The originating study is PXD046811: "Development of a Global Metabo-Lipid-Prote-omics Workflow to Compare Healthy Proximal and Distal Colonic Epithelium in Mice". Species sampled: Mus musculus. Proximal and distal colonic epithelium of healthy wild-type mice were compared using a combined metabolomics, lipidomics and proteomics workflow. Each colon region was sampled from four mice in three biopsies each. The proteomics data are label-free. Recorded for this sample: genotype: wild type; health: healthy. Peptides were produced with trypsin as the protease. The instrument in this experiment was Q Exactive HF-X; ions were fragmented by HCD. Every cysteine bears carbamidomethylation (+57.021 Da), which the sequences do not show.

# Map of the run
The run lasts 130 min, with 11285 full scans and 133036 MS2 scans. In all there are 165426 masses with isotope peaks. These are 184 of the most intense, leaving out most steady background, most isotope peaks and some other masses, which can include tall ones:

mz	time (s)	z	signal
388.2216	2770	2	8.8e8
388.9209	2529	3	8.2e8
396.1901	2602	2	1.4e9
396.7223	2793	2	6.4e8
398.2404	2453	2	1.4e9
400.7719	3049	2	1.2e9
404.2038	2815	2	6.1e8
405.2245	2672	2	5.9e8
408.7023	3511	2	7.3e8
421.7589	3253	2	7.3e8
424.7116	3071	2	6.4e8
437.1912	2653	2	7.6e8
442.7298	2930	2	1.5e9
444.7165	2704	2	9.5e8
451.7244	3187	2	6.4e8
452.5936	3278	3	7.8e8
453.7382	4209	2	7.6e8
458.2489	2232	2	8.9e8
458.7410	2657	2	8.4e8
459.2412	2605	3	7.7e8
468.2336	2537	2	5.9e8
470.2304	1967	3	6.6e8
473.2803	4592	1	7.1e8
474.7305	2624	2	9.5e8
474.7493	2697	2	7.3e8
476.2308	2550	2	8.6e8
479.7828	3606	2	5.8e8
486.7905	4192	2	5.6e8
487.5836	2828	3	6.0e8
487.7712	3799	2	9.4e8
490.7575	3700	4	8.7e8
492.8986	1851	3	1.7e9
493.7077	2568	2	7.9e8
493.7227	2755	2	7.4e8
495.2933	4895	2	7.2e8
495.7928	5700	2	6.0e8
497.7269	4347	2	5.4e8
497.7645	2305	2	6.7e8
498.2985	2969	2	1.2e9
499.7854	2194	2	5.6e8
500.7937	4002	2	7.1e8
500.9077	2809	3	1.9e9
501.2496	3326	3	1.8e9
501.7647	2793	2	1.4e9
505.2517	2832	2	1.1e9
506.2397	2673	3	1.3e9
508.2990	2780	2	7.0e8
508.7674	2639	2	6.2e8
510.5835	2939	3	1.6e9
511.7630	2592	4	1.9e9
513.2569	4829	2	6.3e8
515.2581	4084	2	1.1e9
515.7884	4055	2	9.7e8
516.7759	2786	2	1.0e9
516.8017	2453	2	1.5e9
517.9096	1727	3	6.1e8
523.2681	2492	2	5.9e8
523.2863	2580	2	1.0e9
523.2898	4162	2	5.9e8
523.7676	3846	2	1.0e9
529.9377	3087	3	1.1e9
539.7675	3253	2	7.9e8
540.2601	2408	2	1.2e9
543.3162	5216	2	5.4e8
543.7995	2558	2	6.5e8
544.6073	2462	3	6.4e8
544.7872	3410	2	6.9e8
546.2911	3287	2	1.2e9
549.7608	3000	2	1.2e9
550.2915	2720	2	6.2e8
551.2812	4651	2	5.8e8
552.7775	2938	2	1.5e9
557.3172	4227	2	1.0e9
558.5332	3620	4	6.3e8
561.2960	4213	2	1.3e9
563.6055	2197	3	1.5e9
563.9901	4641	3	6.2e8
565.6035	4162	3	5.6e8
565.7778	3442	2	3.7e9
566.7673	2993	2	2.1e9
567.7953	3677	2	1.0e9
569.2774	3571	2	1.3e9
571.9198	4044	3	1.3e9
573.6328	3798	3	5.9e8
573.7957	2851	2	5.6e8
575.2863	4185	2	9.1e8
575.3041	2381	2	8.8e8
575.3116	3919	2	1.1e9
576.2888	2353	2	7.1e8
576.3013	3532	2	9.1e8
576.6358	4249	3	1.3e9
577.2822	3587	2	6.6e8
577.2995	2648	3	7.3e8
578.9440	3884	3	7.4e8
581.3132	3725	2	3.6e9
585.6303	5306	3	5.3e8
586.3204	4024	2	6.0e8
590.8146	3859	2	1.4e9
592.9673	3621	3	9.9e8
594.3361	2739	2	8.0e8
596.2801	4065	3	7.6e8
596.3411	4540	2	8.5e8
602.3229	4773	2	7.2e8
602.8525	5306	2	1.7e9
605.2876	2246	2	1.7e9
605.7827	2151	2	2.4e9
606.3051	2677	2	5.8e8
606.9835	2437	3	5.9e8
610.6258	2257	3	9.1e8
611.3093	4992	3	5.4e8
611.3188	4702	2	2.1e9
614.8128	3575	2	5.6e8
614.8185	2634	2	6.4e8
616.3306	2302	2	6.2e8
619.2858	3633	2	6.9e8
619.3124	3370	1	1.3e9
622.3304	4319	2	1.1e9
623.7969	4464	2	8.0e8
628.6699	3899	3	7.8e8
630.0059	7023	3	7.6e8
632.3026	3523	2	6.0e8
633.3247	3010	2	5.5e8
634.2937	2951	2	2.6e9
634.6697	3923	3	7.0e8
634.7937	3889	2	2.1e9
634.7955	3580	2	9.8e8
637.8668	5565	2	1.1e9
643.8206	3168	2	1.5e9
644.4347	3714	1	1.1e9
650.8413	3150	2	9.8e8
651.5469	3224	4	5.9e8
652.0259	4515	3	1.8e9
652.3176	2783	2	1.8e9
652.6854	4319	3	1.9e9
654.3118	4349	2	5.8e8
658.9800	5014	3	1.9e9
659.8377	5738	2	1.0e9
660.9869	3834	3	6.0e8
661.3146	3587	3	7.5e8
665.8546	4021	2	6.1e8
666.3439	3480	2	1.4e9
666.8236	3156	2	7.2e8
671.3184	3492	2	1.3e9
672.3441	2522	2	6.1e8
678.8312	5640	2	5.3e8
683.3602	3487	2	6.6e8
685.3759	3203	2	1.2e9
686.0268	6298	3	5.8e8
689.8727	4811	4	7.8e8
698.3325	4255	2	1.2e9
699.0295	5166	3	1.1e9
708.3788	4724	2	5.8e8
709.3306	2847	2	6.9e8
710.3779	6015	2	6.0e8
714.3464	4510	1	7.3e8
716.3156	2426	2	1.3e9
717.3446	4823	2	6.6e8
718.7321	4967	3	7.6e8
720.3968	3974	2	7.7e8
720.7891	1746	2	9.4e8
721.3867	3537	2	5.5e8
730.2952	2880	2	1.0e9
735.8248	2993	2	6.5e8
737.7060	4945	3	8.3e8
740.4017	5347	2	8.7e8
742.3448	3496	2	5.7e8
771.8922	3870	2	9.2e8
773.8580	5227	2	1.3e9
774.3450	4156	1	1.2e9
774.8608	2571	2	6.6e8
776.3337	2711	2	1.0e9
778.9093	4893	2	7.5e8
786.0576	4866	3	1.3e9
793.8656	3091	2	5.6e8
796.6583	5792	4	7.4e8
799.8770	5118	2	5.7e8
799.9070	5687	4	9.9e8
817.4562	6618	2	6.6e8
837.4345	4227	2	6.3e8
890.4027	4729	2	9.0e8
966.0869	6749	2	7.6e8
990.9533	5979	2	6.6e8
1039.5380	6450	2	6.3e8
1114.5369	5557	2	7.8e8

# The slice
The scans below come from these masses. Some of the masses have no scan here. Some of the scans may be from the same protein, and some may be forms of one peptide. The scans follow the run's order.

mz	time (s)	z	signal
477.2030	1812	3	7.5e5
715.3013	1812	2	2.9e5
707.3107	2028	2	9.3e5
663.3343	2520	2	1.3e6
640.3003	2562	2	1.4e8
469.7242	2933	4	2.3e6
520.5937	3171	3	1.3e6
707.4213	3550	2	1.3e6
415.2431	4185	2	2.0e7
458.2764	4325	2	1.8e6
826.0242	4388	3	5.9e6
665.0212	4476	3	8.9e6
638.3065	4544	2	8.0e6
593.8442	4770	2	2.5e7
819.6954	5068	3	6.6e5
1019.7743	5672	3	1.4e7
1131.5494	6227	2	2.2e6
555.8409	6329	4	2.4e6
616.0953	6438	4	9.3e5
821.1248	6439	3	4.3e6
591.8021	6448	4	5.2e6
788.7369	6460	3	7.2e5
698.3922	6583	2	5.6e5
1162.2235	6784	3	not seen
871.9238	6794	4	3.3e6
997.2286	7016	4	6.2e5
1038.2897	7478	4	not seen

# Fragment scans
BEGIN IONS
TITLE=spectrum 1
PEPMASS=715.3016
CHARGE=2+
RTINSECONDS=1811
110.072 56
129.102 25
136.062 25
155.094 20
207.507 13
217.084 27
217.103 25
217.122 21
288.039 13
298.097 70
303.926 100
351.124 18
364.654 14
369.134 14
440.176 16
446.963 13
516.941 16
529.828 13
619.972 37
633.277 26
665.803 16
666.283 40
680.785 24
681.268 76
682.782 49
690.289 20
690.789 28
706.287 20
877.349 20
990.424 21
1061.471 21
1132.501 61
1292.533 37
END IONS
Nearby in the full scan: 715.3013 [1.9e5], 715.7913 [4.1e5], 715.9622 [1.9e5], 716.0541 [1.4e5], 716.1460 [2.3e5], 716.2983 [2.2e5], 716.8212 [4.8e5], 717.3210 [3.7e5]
Fragment annotation: y5+ 633.277, y7+ 877.349, y8+ 990.424, y9+ 1061.471, y10+ 1132.501, y11+ 1292.533, b2+ 298.097, b3+ 369.134, b4+ 440.176, b3-H2O+ 351.124, prec-H2O++ 706.287, immonium H 110.072
Candidate: HCAALEDSCPNR
Certainty: very strong
From: Mucin-4 (Muc4, Q8JZM8)

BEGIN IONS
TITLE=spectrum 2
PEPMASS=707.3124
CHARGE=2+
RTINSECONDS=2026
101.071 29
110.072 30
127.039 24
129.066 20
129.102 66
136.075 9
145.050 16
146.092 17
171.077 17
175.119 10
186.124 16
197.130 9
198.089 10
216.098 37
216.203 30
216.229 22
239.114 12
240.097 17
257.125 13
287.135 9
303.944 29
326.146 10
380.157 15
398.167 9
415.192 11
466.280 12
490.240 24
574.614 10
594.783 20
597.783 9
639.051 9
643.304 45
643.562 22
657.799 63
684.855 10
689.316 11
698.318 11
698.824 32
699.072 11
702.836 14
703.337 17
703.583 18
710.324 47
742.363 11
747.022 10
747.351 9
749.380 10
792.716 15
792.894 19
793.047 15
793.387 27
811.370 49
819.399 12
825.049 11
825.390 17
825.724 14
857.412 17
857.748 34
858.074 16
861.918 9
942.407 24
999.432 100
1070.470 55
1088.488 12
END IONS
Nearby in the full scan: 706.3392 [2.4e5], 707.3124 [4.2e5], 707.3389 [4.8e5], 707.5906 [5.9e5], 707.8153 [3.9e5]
Fragment annotation: y4+ 490.240, y6+ 710.324, y7+ 811.370, y8+ 942.407, y9+ 999.432, y10+ 1070.470, b2+ 129.066, b3+ 216.098, b5+ 415.192, b3-H2O+ 198.089, b4-H2O+ 326.146, b5-NH3+ 398.167, a2+ 101.071, prec-H2O++ 698.318, QAG internal 257.125, ASQ internal 287.135, immonium Y 136.075
Candidate: GASQAGMTGYGM[Oxidation]PR[Methyl]
Certainty: weak
Other candidates: GASQAGMTGYGMP[Oxidation]R[Methyl] (very weak)
Same sequence; the site is what is uncertain.
From: Transgelin-2 (Tagln2, Q9WVA4) (or a close relative), if the peptide is right

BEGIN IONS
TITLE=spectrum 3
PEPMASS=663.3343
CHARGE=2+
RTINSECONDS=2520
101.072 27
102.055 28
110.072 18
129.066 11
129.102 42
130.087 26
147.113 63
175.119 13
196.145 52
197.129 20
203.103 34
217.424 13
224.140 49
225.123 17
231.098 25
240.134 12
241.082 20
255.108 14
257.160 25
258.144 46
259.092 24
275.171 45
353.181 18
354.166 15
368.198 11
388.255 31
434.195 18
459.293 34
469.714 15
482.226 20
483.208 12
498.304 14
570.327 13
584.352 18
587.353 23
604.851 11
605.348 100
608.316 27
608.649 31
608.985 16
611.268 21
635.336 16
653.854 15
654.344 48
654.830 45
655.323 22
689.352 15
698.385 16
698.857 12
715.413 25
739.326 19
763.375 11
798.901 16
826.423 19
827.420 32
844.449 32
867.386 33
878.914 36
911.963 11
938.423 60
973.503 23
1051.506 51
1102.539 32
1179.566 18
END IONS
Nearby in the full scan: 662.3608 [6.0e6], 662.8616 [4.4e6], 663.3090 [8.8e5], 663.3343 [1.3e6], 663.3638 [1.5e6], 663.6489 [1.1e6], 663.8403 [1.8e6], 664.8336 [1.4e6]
Fragment annotation: y1+ 175.119, b4+ 482.226, b5+ 611.268, b6+ 739.326, b7+ 867.386, y6-H2O+ 826.423, y6-NH3+ 827.420, immonium Q 101.072, immonium E 102.055
Candidate: [Gln->pyro-Glu]-QQELEQQRQR
Certainty: moderate
From: Histone deacetylase 5 (Hdac5, Q9Z2V6), if the peptide is right

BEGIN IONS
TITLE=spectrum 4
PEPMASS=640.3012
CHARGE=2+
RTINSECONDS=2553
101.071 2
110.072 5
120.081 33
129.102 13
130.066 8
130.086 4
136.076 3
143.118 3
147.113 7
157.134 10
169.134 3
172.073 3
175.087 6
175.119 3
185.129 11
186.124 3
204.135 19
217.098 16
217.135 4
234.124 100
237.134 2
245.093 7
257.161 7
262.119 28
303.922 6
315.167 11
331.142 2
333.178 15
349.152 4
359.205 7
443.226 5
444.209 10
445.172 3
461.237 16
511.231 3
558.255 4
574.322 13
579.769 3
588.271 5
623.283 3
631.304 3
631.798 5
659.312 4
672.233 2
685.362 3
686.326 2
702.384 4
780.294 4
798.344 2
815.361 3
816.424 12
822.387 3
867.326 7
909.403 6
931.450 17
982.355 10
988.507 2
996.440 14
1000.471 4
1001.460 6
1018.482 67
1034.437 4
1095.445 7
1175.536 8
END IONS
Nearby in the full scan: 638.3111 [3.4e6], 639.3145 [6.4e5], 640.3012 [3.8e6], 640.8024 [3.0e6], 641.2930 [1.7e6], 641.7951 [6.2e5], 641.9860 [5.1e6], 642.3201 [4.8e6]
Fragment annotation: y1+ 147.113, y2+ 204.135, y3+ 333.178, y4+ 461.237, y5+ 574.322, y6+ 702.384, y7+ 816.424, y8+ 931.450, y9+ 1018.482, b2+ 262.119, b3+ 349.152, y1-H2O+ 129.102, y1-NH3+ 130.086, y2-H2O+ 186.124, y3-H2O+ 315.167, y4-H2O+ 443.226, y4-NH3+ 444.209, y9-H2O+ 1000.471, y9-NH3+ 1001.460, b2-NH3+ 245.093, b3-H2O+ 331.142, a2+ 234.124, SDNQ internal 445.172, immonium Q 101.071, immonium F 120.081
Candidate: NFSDNQLQEGK
Certainty: very strong
From: Transgelin-2 (Tagln2, Q9WVA4)
Likely co-fragmented peptide: GGGISSYANDPSR/2 at m/z 640.80, with b3+ 172.073, y1+ 175.119, y3+ 359.205, y5+ 588.271, y6+ 659.312, y8+ 909.403, y9+ 996.440

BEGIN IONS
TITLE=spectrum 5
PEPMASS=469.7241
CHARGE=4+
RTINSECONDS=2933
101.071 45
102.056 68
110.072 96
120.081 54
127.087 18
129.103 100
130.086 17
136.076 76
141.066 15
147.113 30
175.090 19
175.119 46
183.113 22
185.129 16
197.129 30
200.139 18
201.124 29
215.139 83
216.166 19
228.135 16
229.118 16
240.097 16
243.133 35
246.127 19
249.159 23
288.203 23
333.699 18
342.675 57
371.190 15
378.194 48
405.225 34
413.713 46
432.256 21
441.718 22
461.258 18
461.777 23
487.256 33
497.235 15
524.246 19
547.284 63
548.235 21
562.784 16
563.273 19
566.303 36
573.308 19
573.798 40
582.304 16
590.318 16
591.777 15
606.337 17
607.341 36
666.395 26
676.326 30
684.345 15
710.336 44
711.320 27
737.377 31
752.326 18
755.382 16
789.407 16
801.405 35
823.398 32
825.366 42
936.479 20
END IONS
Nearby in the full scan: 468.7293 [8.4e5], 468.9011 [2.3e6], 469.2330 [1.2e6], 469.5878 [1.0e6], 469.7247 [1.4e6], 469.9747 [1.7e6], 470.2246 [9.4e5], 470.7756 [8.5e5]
Fragment annotation: y1+ 175.119, y4+ 524.246, y7++ 441.718, y9++ 562.784, b7+ 752.326, y8-H2O++ 497.235, immonium E 102.056, immonium H 110.072, immonium F 120.081
Candidate: LGHGEEELETEKDFSR
Certainty: weak
From: RNA helicase aquarius (Aqr, Q8CFQ3), if the peptide is right

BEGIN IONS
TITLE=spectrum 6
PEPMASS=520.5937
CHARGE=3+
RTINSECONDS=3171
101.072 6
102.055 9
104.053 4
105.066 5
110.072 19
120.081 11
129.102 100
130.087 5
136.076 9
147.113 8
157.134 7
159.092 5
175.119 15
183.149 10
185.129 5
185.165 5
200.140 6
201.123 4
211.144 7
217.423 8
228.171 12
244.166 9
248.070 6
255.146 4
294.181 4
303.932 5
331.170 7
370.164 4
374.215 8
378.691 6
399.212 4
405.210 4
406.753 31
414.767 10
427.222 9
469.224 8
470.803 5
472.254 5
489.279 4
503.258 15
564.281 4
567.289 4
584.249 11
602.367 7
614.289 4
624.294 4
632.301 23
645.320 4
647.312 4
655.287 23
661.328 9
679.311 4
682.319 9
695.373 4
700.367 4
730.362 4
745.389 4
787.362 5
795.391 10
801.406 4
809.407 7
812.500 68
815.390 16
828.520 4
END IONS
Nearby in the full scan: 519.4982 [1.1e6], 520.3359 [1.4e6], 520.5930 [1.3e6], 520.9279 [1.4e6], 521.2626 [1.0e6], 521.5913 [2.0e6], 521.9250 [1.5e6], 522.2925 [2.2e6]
Fragment annotation: y1+ 175.119, y3+ 374.215, y4+ 503.258, y5+ 632.301, y6+ 745.389, b5+ 472.254, b7+ 700.367, b8+ 815.390, y5-H2O+ 614.289, b2-H2O++ 120.081, immonium Q 101.072, immonium E 102.055
Candidate: KQGGTLDDLEEQAR
Certainty: very strong
From: Inhibitor of nuclear factor kappa-B kinase subunit beta (Ikbkb, O88351)
Likely co-fragmented peptide: KHIMGQNVADYMR/3 at m/z 521.59, with y3+ 469.224, y4+ 584.249, y5+ 655.287, b7+ 809.407

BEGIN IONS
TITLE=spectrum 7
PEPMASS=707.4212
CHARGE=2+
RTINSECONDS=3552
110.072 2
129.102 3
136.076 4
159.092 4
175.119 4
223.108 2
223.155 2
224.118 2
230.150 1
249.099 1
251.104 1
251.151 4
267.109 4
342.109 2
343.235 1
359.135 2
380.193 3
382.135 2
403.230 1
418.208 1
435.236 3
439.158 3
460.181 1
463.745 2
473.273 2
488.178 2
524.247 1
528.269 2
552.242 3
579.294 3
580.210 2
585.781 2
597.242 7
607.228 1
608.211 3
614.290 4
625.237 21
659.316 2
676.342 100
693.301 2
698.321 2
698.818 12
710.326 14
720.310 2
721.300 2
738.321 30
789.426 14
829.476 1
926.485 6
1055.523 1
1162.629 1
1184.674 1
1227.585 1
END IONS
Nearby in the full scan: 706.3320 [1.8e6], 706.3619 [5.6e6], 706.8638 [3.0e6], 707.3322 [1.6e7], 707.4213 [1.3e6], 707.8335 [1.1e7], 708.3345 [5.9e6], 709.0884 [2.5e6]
Fragment annotation: y4+ 473.273, y8+ 829.476, b2+ 230.150, b3+ 343.235, y1-H2O+ 129.102
Candidate: TKLLEAAITPQTK
Certainty: strong
From: Cystathionine gamma-lyase (Cth, Q8VCN5)
Likely co-fragmented peptide: WGDEHIPGSPYR/2 at m/z 707.33, with y1+ 175.119, b3+ 359.135, y3+ 435.236, b4+ 488.178, b5+ 625.237, y6+ 676.342, b6+ 738.321, y7+ 789.426, y8+ 926.485, y9+ 1055.523, y11+ 1227.585

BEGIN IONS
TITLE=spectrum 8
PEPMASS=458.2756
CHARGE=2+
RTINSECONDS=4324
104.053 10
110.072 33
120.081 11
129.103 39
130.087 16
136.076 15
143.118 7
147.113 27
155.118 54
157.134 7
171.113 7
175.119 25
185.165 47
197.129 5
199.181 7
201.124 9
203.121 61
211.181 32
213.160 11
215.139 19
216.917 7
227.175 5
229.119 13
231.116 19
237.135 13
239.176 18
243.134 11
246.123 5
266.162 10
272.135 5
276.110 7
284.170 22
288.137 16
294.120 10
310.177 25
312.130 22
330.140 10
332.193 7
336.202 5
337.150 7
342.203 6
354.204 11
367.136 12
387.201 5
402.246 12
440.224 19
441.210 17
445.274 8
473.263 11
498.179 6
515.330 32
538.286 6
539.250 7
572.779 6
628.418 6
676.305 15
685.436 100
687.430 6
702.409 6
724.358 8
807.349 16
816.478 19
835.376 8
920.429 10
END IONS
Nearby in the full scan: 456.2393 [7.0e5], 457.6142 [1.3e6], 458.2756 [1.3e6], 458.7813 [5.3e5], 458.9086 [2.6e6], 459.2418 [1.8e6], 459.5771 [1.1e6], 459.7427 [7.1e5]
Fragment annotation: y1+ 175.119, y3+ 402.246, y4+ 515.330, y5+ 628.418, y6+ 685.436, y7+ 816.478, b2+ 231.116, b3+ 288.137, y2-NH3+ 272.135, a2+ 203.121, immonium M 104.053
Candidate: VMGILINR
Certainty: very strong
From: Serine/threonine-protein phosphatase 6 regulatory subunit 1 (Ppp6r1, Q7TSI3)
Likely co-fragmented peptide: LVELLMHNDYK/3 at m/z 458.91, with y1+ 147.113, b2+ 213.160, y2+ 310.177, b3+ 342.203, y4+ 539.250, y5+ 676.305, y6+ 807.349, y7+ 920.429

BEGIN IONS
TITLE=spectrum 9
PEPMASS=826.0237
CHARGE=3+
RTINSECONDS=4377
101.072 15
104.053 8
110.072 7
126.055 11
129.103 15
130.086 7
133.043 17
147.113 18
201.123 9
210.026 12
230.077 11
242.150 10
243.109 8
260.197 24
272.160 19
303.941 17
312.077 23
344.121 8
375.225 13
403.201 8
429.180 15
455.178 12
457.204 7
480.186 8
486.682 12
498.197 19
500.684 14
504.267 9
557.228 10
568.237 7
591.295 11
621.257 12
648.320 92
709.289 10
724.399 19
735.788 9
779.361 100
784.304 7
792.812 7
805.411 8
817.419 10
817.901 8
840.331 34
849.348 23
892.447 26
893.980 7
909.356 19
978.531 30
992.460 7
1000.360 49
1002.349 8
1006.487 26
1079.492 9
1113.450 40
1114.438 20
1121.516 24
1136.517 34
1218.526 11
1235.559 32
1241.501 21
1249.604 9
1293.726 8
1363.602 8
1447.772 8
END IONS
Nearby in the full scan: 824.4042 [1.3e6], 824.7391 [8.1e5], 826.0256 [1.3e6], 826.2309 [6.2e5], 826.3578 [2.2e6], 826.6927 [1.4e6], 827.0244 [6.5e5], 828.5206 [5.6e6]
Fragment annotation: y1+ 147.113, y2+ 260.197, y3+ 375.225, y4+ 504.267, y5+ 591.295, y6+ 648.320, y7+ 779.361, y8+ 892.447, y9+ 1006.487, y10+ 1121.516, y11+ 1235.559, y12+ 1363.602, b5+ 498.197, b7+ 709.289, b8+ 840.331, b9+ 1000.360, b9++ 500.684, b10+ 1113.450, b10++ 557.228, b11+ 1241.501, b11++ 621.257, b13++ 735.788, b14++ 792.812, b15++ 849.348, y1-H2O+ 129.103, y1-NH3+ 130.086, y11-NH3+ 1218.526, b5-H2O+ 480.186, b14-NH3++ 784.304, ND internal 230.077, LQ internal 242.150, QN internal 243.109, NDN internal 344.121, NDNL internal 457.204, immonium Q 101.072, immonium M 104.053, immonium H 110.072, immonium C(cam) 133.043
Candidate: DGTSHPNMCLQNDNLMGSEDLK
Certainty: very strong
From: Pyrethroid hydrolase Ces2e (Ces2e, Q8BK48)
Likely co-fragmented peptide: SLAMLGSSEDNTALSR/2 at m/z 826.40, with b2+ 201.123, b3+ 272.160, b4+ 403.201, y9+ 992.460, y10+ 1079.492, y11+ 1136.517, y12+ 1249.604

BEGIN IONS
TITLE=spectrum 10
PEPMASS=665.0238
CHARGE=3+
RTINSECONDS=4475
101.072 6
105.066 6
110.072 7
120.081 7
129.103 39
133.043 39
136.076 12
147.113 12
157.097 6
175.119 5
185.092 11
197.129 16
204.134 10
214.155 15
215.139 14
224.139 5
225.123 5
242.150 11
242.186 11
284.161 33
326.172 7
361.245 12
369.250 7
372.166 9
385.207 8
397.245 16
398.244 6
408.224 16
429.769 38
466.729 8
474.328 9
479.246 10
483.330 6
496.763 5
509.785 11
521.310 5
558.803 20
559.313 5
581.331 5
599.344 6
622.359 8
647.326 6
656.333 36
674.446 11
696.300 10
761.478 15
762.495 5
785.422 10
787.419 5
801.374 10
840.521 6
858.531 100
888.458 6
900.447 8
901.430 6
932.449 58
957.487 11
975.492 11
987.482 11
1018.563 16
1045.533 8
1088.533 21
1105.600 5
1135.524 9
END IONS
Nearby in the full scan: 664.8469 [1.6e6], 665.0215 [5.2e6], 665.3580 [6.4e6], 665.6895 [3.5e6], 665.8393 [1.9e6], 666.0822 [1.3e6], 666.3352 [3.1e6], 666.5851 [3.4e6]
Fragment annotation: y1+ 147.113, y3+ 361.245, y4+ 474.328, y6+ 674.446, y7+ 761.478, y8+ 858.531, y8++ 429.769, y9+ 1018.563, y9++ 509.785, y10+ 1105.600, b2+ 242.186, b4+ 483.330, b7+ 787.419, b8+ 888.458, b9+ 975.492, b10+ 1135.524, y1-H2O+ 129.103, y8-H2O+ 840.521, b7-H2O++ 385.207, b9-H2O+ 957.487, b9-H2O++ 479.246, PSSIIT internal 599.344, immonium Q 101.072, immonium C(cam) 133.043
Candidate: LKLQGSCTSCPSSIITLK
Certainty: very strong
From: NFU1 iron-sulfur cluster scaffold homolog, mitochondrial (Nfu1, Q9QZ23)
Likely co-fragmented peptide: SPVLPEEAPFSR/2 at m/z 664.85, with y1+ 175.119, b2+ 185.092, b3+ 284.161, b4+ 397.245, y8+ 932.449, y9+ 1045.533

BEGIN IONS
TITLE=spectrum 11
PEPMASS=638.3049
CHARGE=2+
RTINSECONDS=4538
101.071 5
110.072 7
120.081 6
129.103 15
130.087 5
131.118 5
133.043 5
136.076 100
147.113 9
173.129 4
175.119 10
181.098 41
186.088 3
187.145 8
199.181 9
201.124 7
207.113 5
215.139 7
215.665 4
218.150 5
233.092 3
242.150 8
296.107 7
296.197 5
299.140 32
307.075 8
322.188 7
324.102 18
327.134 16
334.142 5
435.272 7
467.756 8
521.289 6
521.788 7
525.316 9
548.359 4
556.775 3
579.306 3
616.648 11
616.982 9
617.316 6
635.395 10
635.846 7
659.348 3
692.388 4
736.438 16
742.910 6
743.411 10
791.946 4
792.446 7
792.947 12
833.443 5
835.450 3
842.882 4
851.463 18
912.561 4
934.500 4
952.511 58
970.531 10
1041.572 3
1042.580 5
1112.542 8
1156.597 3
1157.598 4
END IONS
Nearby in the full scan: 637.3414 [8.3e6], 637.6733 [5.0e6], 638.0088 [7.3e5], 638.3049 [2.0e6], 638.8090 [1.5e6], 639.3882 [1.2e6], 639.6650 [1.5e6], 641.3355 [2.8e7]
Fragment annotation: y1+ 175.119, y2+ 322.188, y3+ 435.272, y4+ 548.359, y5+ 635.395, y6+ 736.438, y7+ 851.463, y8+ 952.511, y9+ 1112.542, y9++ 556.775, b2+ 324.102, y8-H2O+ 934.500, y8-H2O++ 467.756, a2+ 296.107, SI-CO internal 173.129, SI internal 201.124, immonium F 120.081, immonium C(cam) 133.043, immonium Y 136.076
Candidate: YCTDTSIIFR
Certainty: very strong
From: Xaa-Pro dipeptidase (Pepd, Q11136)

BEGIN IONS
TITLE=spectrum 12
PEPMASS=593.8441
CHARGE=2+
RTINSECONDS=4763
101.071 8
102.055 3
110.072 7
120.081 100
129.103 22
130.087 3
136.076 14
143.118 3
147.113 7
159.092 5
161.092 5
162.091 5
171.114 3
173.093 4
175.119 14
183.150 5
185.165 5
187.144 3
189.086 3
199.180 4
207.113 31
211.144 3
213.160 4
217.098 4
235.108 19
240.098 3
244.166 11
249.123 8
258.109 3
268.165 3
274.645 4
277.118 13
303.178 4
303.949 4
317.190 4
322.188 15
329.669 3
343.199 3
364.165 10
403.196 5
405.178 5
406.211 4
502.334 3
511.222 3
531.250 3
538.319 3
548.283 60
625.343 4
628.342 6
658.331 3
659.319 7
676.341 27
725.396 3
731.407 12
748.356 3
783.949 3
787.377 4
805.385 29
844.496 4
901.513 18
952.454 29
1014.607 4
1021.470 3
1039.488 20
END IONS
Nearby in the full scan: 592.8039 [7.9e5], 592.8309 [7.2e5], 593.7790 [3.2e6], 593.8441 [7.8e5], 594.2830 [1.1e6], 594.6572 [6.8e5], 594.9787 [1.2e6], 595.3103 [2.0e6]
Fragment annotation: y1+ 175.119, y4+ 502.334, y6+ 731.407, y7+ 844.496, y8+ 901.513, y9+ 1014.607, b2+ 173.093, b4+ 343.199, b3-H2O+ 268.165
Candidate: ATLGINDTLIR
Certainty: strong
From: Cystathionine gamma-lyase (Cth, Q8VCN5)

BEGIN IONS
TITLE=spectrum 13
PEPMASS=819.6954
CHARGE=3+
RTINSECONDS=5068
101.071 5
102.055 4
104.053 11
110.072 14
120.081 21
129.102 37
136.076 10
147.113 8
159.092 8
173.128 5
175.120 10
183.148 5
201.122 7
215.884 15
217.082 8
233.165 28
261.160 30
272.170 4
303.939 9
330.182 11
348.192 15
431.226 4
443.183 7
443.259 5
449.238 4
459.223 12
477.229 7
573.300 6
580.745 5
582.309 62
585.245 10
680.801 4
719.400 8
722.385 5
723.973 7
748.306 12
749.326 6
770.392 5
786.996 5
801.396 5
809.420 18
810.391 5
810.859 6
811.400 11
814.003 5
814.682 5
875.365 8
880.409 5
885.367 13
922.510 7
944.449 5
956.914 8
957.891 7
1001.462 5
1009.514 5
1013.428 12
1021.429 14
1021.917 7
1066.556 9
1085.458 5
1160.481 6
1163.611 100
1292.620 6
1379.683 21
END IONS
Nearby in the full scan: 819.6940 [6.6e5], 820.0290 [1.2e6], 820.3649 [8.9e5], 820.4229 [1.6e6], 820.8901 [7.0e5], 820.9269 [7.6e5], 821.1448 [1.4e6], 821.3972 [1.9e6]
Fragment annotation: y1+ 175.120, y4+ 585.245, y5+ 748.306, y6+ 885.367, y6++ 443.183, y7+ 1013.428, y8+ 1160.481, y8++ 580.745, y10++ 680.801, y12++ 810.859, y13++ 875.365, y14++ 956.914, y15++ 1021.429, y16++ 1085.458, a2+ 129.102, prec-NH3+++ 814.003, SLF-H2O internal 330.182, SLF internal 348.192, immonium Q 101.071, immonium E 102.055, immonium M 104.053, immonium H 110.072, immonium F 120.081, immonium Y 136.076
Candidate: VGMKEYEMESLFQHYCYSR
Certainty: very strong
From: Xaa-Pro dipeptidase (Pepd, Q11136)

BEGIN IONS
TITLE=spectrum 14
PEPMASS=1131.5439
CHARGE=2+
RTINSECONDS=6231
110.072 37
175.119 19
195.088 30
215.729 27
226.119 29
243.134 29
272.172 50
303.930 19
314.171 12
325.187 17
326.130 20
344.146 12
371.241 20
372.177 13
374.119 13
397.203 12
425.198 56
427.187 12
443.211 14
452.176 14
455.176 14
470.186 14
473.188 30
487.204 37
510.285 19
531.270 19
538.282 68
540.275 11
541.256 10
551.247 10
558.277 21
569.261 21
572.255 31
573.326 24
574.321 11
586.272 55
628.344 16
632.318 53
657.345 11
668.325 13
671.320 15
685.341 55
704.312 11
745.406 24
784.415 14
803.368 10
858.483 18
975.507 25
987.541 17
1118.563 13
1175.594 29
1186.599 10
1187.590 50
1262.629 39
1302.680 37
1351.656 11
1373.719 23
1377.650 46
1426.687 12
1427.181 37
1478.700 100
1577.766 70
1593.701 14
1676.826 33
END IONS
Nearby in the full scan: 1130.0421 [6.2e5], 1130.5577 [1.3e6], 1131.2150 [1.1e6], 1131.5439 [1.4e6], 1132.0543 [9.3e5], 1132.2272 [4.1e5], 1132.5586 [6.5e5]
Fragment annotation: y1+ 175.119, y2+ 272.172, y3+ 371.241, y4+ 531.270, y5+ 632.318, y6+ 745.406, y7+ 858.483, y9+ 1118.563, y10+ 1175.594, y11+ 1262.629, y12+ 1377.650, y13+ 1478.700, y14+ 1577.766, y15+ 1676.826, b2+ 243.134, b3+ 372.177, b4+ 487.204, b5+ 586.272, b6+ 685.341, b7+ 784.415, a5+ 558.277, a6+ 657.345, DVV internal 314.171, EDV internal 344.146, EED internal 374.119, EDVV internal 443.211, EEDV internal 473.188
Candidate: IEEDVVVTDSGMELLTCVPR
Certainty: strong
From: Xaa-Pro dipeptidase (Pepd, Q11136)

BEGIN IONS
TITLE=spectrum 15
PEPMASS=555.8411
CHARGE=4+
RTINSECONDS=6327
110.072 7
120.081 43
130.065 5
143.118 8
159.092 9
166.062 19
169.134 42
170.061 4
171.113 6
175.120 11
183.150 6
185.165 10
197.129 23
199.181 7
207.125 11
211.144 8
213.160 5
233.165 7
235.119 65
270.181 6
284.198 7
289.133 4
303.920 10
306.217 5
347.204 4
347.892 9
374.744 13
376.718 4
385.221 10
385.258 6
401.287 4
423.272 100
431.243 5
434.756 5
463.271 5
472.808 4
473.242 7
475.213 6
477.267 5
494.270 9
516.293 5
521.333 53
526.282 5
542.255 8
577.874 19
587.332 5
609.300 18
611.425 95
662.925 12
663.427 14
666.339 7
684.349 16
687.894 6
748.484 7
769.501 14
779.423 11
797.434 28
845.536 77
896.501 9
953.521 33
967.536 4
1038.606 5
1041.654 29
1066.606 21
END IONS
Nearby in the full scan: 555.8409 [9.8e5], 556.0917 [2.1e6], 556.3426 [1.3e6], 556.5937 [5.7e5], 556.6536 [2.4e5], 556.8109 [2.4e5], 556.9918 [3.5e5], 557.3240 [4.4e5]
Fragment annotation: y1+ 175.120, y3+ 401.287, y5+ 611.425, y5++ 306.217, y6+ 748.484, y6++ 374.744, y7+ 845.536, y7++ 423.272, y8++ 472.808, y9+ 1041.654, y9++ 521.333, y9+++ 347.892, y10++ 577.874, y12++ 662.925, b4+ 526.282, b6+ 684.349, b7+ 797.434, b8+ 896.501, b9+ 953.521, b9++ 477.267, b10+ 1066.606, b6-H2O+ 666.339, b7-H2O+ 779.423, a2+ 233.165, a10+ 1038.606, GL-CO internal 143.118, PV-CO internal 169.134, GL internal 171.113, LP-CO internal 183.150, LV-CO internal 185.165, PV internal 197.129, PH-CO internal 207.125, LP internal 211.144, LV internal 213.160, PH internal 235.119, LVG internal 270.181, GLL internal 284.198, PVPH internal 431.243, immonium H 110.072, immonium F 120.081, y12++ 13C 663.427
Candidate: FLQHGTLVGLLPVPHPILIR
Certainty: very strong
From: Protein HID1 (Hid1, Q8R1F6)

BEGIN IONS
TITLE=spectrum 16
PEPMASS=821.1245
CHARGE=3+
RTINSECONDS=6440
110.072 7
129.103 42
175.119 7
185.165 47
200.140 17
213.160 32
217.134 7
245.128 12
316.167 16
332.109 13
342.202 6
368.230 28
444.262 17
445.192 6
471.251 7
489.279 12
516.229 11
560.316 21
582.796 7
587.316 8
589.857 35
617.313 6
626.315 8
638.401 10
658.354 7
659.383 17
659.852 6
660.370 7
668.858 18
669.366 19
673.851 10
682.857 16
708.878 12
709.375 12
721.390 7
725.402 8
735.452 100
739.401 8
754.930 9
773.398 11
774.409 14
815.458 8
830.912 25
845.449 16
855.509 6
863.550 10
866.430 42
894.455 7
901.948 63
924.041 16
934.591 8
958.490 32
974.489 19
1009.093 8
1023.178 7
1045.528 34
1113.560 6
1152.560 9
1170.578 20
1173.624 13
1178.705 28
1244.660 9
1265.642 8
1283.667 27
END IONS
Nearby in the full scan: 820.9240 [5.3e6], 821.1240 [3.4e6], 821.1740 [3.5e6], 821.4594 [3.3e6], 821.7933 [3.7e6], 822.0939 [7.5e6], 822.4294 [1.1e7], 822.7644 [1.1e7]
Fragment annotation: y1+ 175.119, y6+ 638.401, y7+ 735.452, y7++ 368.230, y8+ 863.550, y9+ 934.591, y11+ 1178.705, y11++ 589.857, y16++ 855.509, y17++ 924.041, y19++ 1009.093, b3+ 332.109, b4+ 445.192, b5+ 516.229, b10+ 1113.560, b11+ 1170.578, b12+ 1283.667, b11-H2O+ 1152.560, prec-NH3+++ 815.458, PFA internal 316.167, PFAK internal 444.262, immonium H 110.072
Candidate: DTDIAVHTFLGIPFAKPPVGPLR
Certainty: very strong
From: Pyrethroid hydrolase Ces2e (Ces2e, Q8BK48)
Likely co-fragmented peptide: VLEELHKAEDSLLAADETAAKAEADVASLNR/4 at m/z 820.67, with b2+ 213.160, b3+ 342.202, y4+ 489.279, y5+ 560.316, y6+ 659.383, b6+ 721.390, y7+ 774.409, y8+ 845.449, y9+ 974.489, y10+ 1045.528, y11+ 1173.624, y12+ 1244.660

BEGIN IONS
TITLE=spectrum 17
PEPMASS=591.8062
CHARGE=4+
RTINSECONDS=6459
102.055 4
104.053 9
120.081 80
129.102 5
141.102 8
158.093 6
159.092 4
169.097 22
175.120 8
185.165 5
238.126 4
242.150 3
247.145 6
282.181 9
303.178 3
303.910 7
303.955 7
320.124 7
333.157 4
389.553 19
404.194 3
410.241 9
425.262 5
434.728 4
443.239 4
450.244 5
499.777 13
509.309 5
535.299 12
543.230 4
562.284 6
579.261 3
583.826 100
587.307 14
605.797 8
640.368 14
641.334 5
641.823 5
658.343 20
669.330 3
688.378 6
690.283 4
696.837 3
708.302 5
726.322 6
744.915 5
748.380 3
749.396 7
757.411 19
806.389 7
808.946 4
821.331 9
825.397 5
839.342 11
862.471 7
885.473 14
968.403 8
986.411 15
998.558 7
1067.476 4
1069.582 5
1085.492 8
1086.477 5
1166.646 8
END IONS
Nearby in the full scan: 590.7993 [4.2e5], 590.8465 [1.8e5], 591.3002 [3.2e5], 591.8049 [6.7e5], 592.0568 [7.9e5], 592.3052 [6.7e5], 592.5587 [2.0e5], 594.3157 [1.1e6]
Fragment annotation: y1+ 175.120, y2+ 303.178, y3+ 450.244, y4+ 587.307, y5+ 658.343, y6+ 757.411, y7+ 885.473, y7++ 443.239, y8+ 998.558, y8++ 499.777, y9+ 1069.582, y9++ 535.299, y10+ 1166.646, y10++ 583.826, y10+++ 389.553, y11++ 640.368, b6+ 708.302, b7+ 839.342, b8+ 986.411, b9+ 1085.492, y1-NH3+ 158.093, y7-NH3++ 434.728, b5-H2O+ 543.230, b7-H2O+ 821.331, b8-H2O+ 968.403, b9-H2O+ 1067.476, a1+ 102.055, PA-CO internal 141.102, PA internal 169.097, LQ internal 242.150, FV internal 247.145, IPA internal 282.181, GDF internal 320.124, PALQ internal 410.241, PALQV internal 509.309, immonium M 104.053, immonium F 120.081
Candidate: EMKGDFMFVIPALQVAHFQR
Certainty: very strong
From: Pyrethroid hydrolase Ces2e (Ces2e, Q8BK48)

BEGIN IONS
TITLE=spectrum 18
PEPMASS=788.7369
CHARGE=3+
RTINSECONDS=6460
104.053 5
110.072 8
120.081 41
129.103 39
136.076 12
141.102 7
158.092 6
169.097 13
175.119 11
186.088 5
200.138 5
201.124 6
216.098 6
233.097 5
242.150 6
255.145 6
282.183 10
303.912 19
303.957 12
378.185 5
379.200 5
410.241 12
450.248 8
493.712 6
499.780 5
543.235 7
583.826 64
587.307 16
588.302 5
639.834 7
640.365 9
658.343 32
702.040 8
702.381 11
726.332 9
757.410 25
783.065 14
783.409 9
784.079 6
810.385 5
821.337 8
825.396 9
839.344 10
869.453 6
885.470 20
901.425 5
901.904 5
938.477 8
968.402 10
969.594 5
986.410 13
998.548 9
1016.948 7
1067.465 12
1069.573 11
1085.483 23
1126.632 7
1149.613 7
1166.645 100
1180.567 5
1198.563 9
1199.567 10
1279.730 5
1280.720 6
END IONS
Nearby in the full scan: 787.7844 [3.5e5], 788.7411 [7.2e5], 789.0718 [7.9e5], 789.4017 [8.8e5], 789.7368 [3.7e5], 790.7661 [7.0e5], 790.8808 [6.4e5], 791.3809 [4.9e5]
Same neutral mass as scan 17, at another charge and at about the same time. Shared peaks include that scan's y5+, y6+, y7+, y8+, y8++, y10+, y10++ and y11++.
Fragment annotation: y1+ 175.119, y3+ 450.248, y4+ 587.307, y5+ 658.343, y6+ 757.410, y7+ 885.470, y8+ 998.548, y8++ 499.780, y10+ 1166.645, y10++ 583.826, y11+ 1279.730, y11++ 640.365, y18+++ 702.040, b7+ 839.344, b8+ 986.410, b8++ 493.712, b9+ 1085.483, b10+ 1198.563, y1-NH3+ 158.092, y10-NH3+ 1149.613, b3-H2O++ 186.088, b7-H2O+ 821.337, b8-H2O+ 968.402, b9-H2O+ 1067.465, b10-H2O+ 1180.567, a2+ 233.097, prec-NH3+++ 783.065, PA-CO internal 141.102, PA internal 169.097, LQ internal 242.150, IPA internal 282.183, MFV internal 378.185, PALQ internal 410.241, immonium M 104.053, immonium H 110.072, immonium F 120.081, y18+++ 13C 702.381, b10+ 13C 1199.567
Candidate: EMKGDFMFVIPALQVAHFQR
Certainty: very strong
From: Pyrethroid hydrolase Ces2e (Ces2e, Q8BK48)

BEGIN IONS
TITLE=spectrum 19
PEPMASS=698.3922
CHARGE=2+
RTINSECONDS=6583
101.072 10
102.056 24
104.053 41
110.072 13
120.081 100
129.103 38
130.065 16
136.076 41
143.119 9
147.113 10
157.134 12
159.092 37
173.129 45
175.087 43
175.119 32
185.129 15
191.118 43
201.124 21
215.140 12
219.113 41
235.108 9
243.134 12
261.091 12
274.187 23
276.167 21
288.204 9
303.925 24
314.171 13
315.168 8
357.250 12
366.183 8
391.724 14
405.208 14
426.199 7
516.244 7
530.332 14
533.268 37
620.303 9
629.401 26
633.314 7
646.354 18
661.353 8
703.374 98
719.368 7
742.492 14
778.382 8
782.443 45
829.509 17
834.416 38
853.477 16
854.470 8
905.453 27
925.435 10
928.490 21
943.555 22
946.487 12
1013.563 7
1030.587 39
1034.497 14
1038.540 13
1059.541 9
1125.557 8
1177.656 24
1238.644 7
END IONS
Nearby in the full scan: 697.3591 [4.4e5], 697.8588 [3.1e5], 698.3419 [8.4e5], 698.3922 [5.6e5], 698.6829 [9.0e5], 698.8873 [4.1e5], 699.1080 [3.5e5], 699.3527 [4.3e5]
Fragment annotation: y1+ 175.119, y2+ 288.204, y4+ 530.332, y5+ 629.401, y6+ 742.492, y7+ 829.509, y8+ 943.555, y9+ 1030.587, y10+ 1177.656, b2+ 219.113, b3+ 366.183, y9-NH3+ 1013.563, a2+ 191.118, NSL internal 315.168, immonium E 102.056, immonium F 120.081
Candidate: AFFSNSLVELIR
Certainty: strong
From: Mucin-4 (Muc4, Q8JZM8)
Likely co-fragmented peptide: RNQSFCPTVNLDKLWTLVSEQTR/4 at m/z 698.86, with y2+ 276.167, y4+ 533.268, y5+ 620.303, b5+ 633.314, y6+ 719.368

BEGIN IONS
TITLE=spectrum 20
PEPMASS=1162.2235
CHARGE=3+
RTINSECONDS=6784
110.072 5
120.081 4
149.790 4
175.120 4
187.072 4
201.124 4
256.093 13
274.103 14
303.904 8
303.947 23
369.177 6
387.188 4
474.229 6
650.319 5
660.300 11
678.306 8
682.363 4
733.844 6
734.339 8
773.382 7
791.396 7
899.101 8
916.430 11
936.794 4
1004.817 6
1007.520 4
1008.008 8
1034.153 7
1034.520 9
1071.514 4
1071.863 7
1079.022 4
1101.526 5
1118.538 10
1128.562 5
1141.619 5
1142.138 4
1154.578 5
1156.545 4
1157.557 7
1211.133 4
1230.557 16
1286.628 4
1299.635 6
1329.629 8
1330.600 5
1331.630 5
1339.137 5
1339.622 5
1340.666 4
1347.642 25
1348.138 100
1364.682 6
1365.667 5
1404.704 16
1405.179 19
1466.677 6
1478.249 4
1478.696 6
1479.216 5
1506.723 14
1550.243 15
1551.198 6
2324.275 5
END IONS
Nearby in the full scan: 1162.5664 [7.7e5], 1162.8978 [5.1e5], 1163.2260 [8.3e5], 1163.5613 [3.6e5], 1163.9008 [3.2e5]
Fragment annotation: y1+ 175.120, y7+ 916.430, y10+ 1230.557, y11+ 1329.629, y12+ 1466.677, y12++ 733.844, y23++ 1347.642, b2+ 187.072, b3+ 274.103, b4+ 387.188, b5+ 474.229, b7+ 678.306, b8+ 791.396, y23-NH3++ 1339.137, b3-H2O+ 256.093, b4-H2O+ 369.177, b7-H2O+ 660.300, b8-H2O+ 773.382, a7+ 650.319, prec-NH3+++ 1156.545, immonium H 110.072, immonium F 120.081, y12++ 13C 734.339
Candidate: DASLSGFLPSFQHFATQAIHVGQEPEQWNSR
Certainty: strong
From: Cystathionine gamma-lyase (Cth, Q8VCN5)

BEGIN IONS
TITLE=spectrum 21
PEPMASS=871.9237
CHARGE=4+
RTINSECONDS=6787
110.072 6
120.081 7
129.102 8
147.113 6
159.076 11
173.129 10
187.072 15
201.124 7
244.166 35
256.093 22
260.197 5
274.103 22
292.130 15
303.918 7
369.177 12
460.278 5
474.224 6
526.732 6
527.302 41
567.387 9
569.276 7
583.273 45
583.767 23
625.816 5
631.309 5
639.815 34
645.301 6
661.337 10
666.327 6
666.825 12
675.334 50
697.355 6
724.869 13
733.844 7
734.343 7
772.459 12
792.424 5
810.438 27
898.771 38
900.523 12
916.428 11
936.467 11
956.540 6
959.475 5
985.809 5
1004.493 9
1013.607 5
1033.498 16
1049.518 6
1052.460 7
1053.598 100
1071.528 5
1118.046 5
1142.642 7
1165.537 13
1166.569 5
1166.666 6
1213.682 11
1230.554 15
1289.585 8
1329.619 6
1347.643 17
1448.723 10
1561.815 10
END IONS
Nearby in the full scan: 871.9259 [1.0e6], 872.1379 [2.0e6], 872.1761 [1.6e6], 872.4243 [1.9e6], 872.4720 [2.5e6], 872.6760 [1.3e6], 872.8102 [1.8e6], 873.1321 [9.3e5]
Same neutral mass as scan 20, at another charge and at about the same time. The peaks in common include that scan's b2+, b3+, b5+, y7+, y10+, y11+, y12++ and y23++.
Fragment annotation: y7+ 916.428, y10+ 1230.554, y11+ 1329.619, y12++ 733.844, y18++ 1049.518, y19++ 1118.046, y23++ 1347.643, y23+++ 898.771, y24+++ 936.467, y26+++ 1004.493, y27+++ 1033.498, b2+ 187.072, b3+ 274.103, b5+ 474.224, b3-H2O+ 256.093, b4-H2O+ 369.177, a2+ 159.076, SGF internal 292.130, immonium H 110.072, immonium F 120.081, y12++ 13C 734.343
Candidate: DASLSGFLPSFQHFATQAIHVGQEPEQWNSR
Certainty: strong
From: Cystathionine gamma-lyase (Cth, Q8VCN5)

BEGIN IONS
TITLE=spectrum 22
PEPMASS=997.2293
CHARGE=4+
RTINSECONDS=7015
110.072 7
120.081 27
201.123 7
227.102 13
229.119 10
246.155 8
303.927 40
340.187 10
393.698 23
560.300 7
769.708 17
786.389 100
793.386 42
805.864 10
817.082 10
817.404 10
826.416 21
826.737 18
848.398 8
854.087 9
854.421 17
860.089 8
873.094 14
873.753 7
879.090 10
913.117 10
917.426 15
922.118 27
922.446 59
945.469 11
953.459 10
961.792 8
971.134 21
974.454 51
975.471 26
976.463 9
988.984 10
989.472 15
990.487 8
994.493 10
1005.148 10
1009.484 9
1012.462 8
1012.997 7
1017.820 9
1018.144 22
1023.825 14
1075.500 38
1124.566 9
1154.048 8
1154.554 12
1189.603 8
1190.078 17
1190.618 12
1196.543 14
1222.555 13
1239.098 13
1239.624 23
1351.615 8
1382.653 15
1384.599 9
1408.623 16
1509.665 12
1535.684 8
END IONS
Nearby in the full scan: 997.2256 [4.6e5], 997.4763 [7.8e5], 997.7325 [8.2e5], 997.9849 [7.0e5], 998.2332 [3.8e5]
Fragment annotation: y2+ 246.155, y4+ 560.300, y6+ 786.389, y6++ 393.698, y7+ 917.426, y8+ 974.454, y9+ 1075.500, y10+ 1222.555, y11+ 1351.615, y12+ 1408.623, y13+ 1509.665, b10+ 1124.566, b17++ 994.493, b20++ 1154.048, b20+++ 769.708, b21+++ 793.386, b22++ 1239.098, b22+++ 826.416, b23+++ 860.089, b24+++ 879.090, b25++ 1382.653, b25+++ 922.118, b26+++ 971.134, b28+++ 1023.825, IS internal 201.123, PE internal 227.102, PEI internal 340.187, immonium H 110.072, immonium F 120.081, b25+++ 13C 922.446, b20++ 13C 1154.554
Candidate: ERPEISLPSDFEHTIHVGFDAVTGEFTGMPEQWAR
Certainty: strong
From: Serine/threonine-protein kinase PAK 1 (Pak1, O88643)

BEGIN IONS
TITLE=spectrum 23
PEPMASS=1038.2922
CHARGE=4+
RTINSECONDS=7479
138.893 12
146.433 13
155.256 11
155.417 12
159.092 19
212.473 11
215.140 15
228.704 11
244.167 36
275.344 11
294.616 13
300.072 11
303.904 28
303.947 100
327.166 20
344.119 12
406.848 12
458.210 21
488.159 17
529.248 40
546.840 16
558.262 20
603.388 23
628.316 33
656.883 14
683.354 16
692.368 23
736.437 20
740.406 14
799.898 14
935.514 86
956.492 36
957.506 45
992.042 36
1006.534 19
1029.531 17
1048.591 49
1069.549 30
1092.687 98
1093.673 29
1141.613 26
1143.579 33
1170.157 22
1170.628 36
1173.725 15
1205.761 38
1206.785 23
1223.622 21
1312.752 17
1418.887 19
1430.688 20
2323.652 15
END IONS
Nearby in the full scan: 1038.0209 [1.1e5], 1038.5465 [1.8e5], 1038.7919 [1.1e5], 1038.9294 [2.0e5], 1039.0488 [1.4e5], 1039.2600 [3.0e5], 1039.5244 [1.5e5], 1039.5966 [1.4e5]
Fragment annotation: y11+ 1312.752, y11++ 656.883, y16++ 935.514, y17++ 992.042, y18++ 1048.591, y19++ 1141.613, y20++ 1170.157, b9+ 1006.534, NND internal 344.119, PTIMD internal 558.262, immonium W 159.092
Candidate: DFHPVPSIIGINNDEYGWILPTIMDPAQKIEEITRK
Certainty: weak
From: Pyrethroid hydrolase Ces2e (Ces2e, Q8BK48), if the peptide is right

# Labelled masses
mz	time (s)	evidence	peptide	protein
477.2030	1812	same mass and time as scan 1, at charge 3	HCAALEDSCPNR	Muc4
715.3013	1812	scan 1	HCAALEDSCPNR	Muc4
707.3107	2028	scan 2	GASQAGMTGYGM[Oxidation]PR[Methyl] (uncertain)	Tagln2 (or a close relative), if the peptide is right
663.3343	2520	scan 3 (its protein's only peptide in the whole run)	[Gln->pyro-Glu]-QQELEQQRQR (uncertain)	Hdac5, if the peptide is right (rests on one peptide)
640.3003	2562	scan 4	NFSDNQLQEGK	Tagln2
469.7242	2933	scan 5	LGHGEEELETEKDFSR (uncertain)	Aqr, if the peptide is right
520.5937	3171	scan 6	KQGGTLDDLEEQAR	Ikbkb
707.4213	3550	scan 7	TKLLEAAITPQTK	Cth
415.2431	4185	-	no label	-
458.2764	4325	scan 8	VMGILINR	Ppp6r1
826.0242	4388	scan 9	DGTSHPNMCLQNDNLMGSEDLK	Ces2e
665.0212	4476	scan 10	LKLQGSCTSCPSSIITLK	Nfu1
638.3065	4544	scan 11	YCTDTSIIFR	Pepd
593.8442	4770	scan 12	ATLGINDTLIR	Cth
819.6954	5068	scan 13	VGMKEYEMESLFQHYCYSR	Pepd
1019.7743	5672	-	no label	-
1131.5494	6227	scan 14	IEEDVVVTDSGMELLTCVPR	Pepd
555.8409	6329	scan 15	FLQHGTLVGLLPVPHPILIR	Hid1
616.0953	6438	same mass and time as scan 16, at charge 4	DTDIAVHTFLGIPFAKPPVGPLR	Ces2e
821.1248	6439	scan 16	DTDIAVHTFLGIPFAKPPVGPLR	Ces2e
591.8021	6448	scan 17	EMKGDFMFVIPALQVAHFQR	Ces2e
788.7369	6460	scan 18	EMKGDFMFVIPALQVAHFQR	Ces2e
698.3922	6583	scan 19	AFFSNSLVELIR	Muc4
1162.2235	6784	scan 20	DASLSGFLPSFQHFATQAIHVGQEPEQWNSR	Cth
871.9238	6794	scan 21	DASLSGFLPSFQHFATQAIHVGQEPEQWNSR	Cth
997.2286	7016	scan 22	ERPEISLPSDFEHTIHVGFDAVTGEFTGMPEQWAR	Pak1
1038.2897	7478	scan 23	DFHPVPSIIGINNDEYGWILPTIMDPAQKIEEITRK (uncertain)	Ces2e, if the peptide is right

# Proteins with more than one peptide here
- Scans 1 and 19: 2 peptides of Mucin-4 (Muc4, Q8JZM8). These scans cover residues 3164-3175 and 3261-3272 of its 3470 residues.
- Scans 7, 12, 20 and 21: 3 peptides of Cystathionine gamma-lyase (Cth, Q8VCN5). These scans cover residues 4-34, 139-151 and 364-374 of its 398 residues.
- Scans 9, 16, 17 and 18: 3 peptides of Pyrethroid hydrolase Ces2e (Ces2e, Q8BK48). These scans cover residues 50-72, 87-108 and 409-428 of its 559 residues. Scan 23 may belong here too.
- Scans 11, 13 and 14: 3 peptides of Xaa-Pro dipeptidase (Pepd, Q11136). These scans cover residues 57-66, 215-233 and 451-470 of its 493 residues.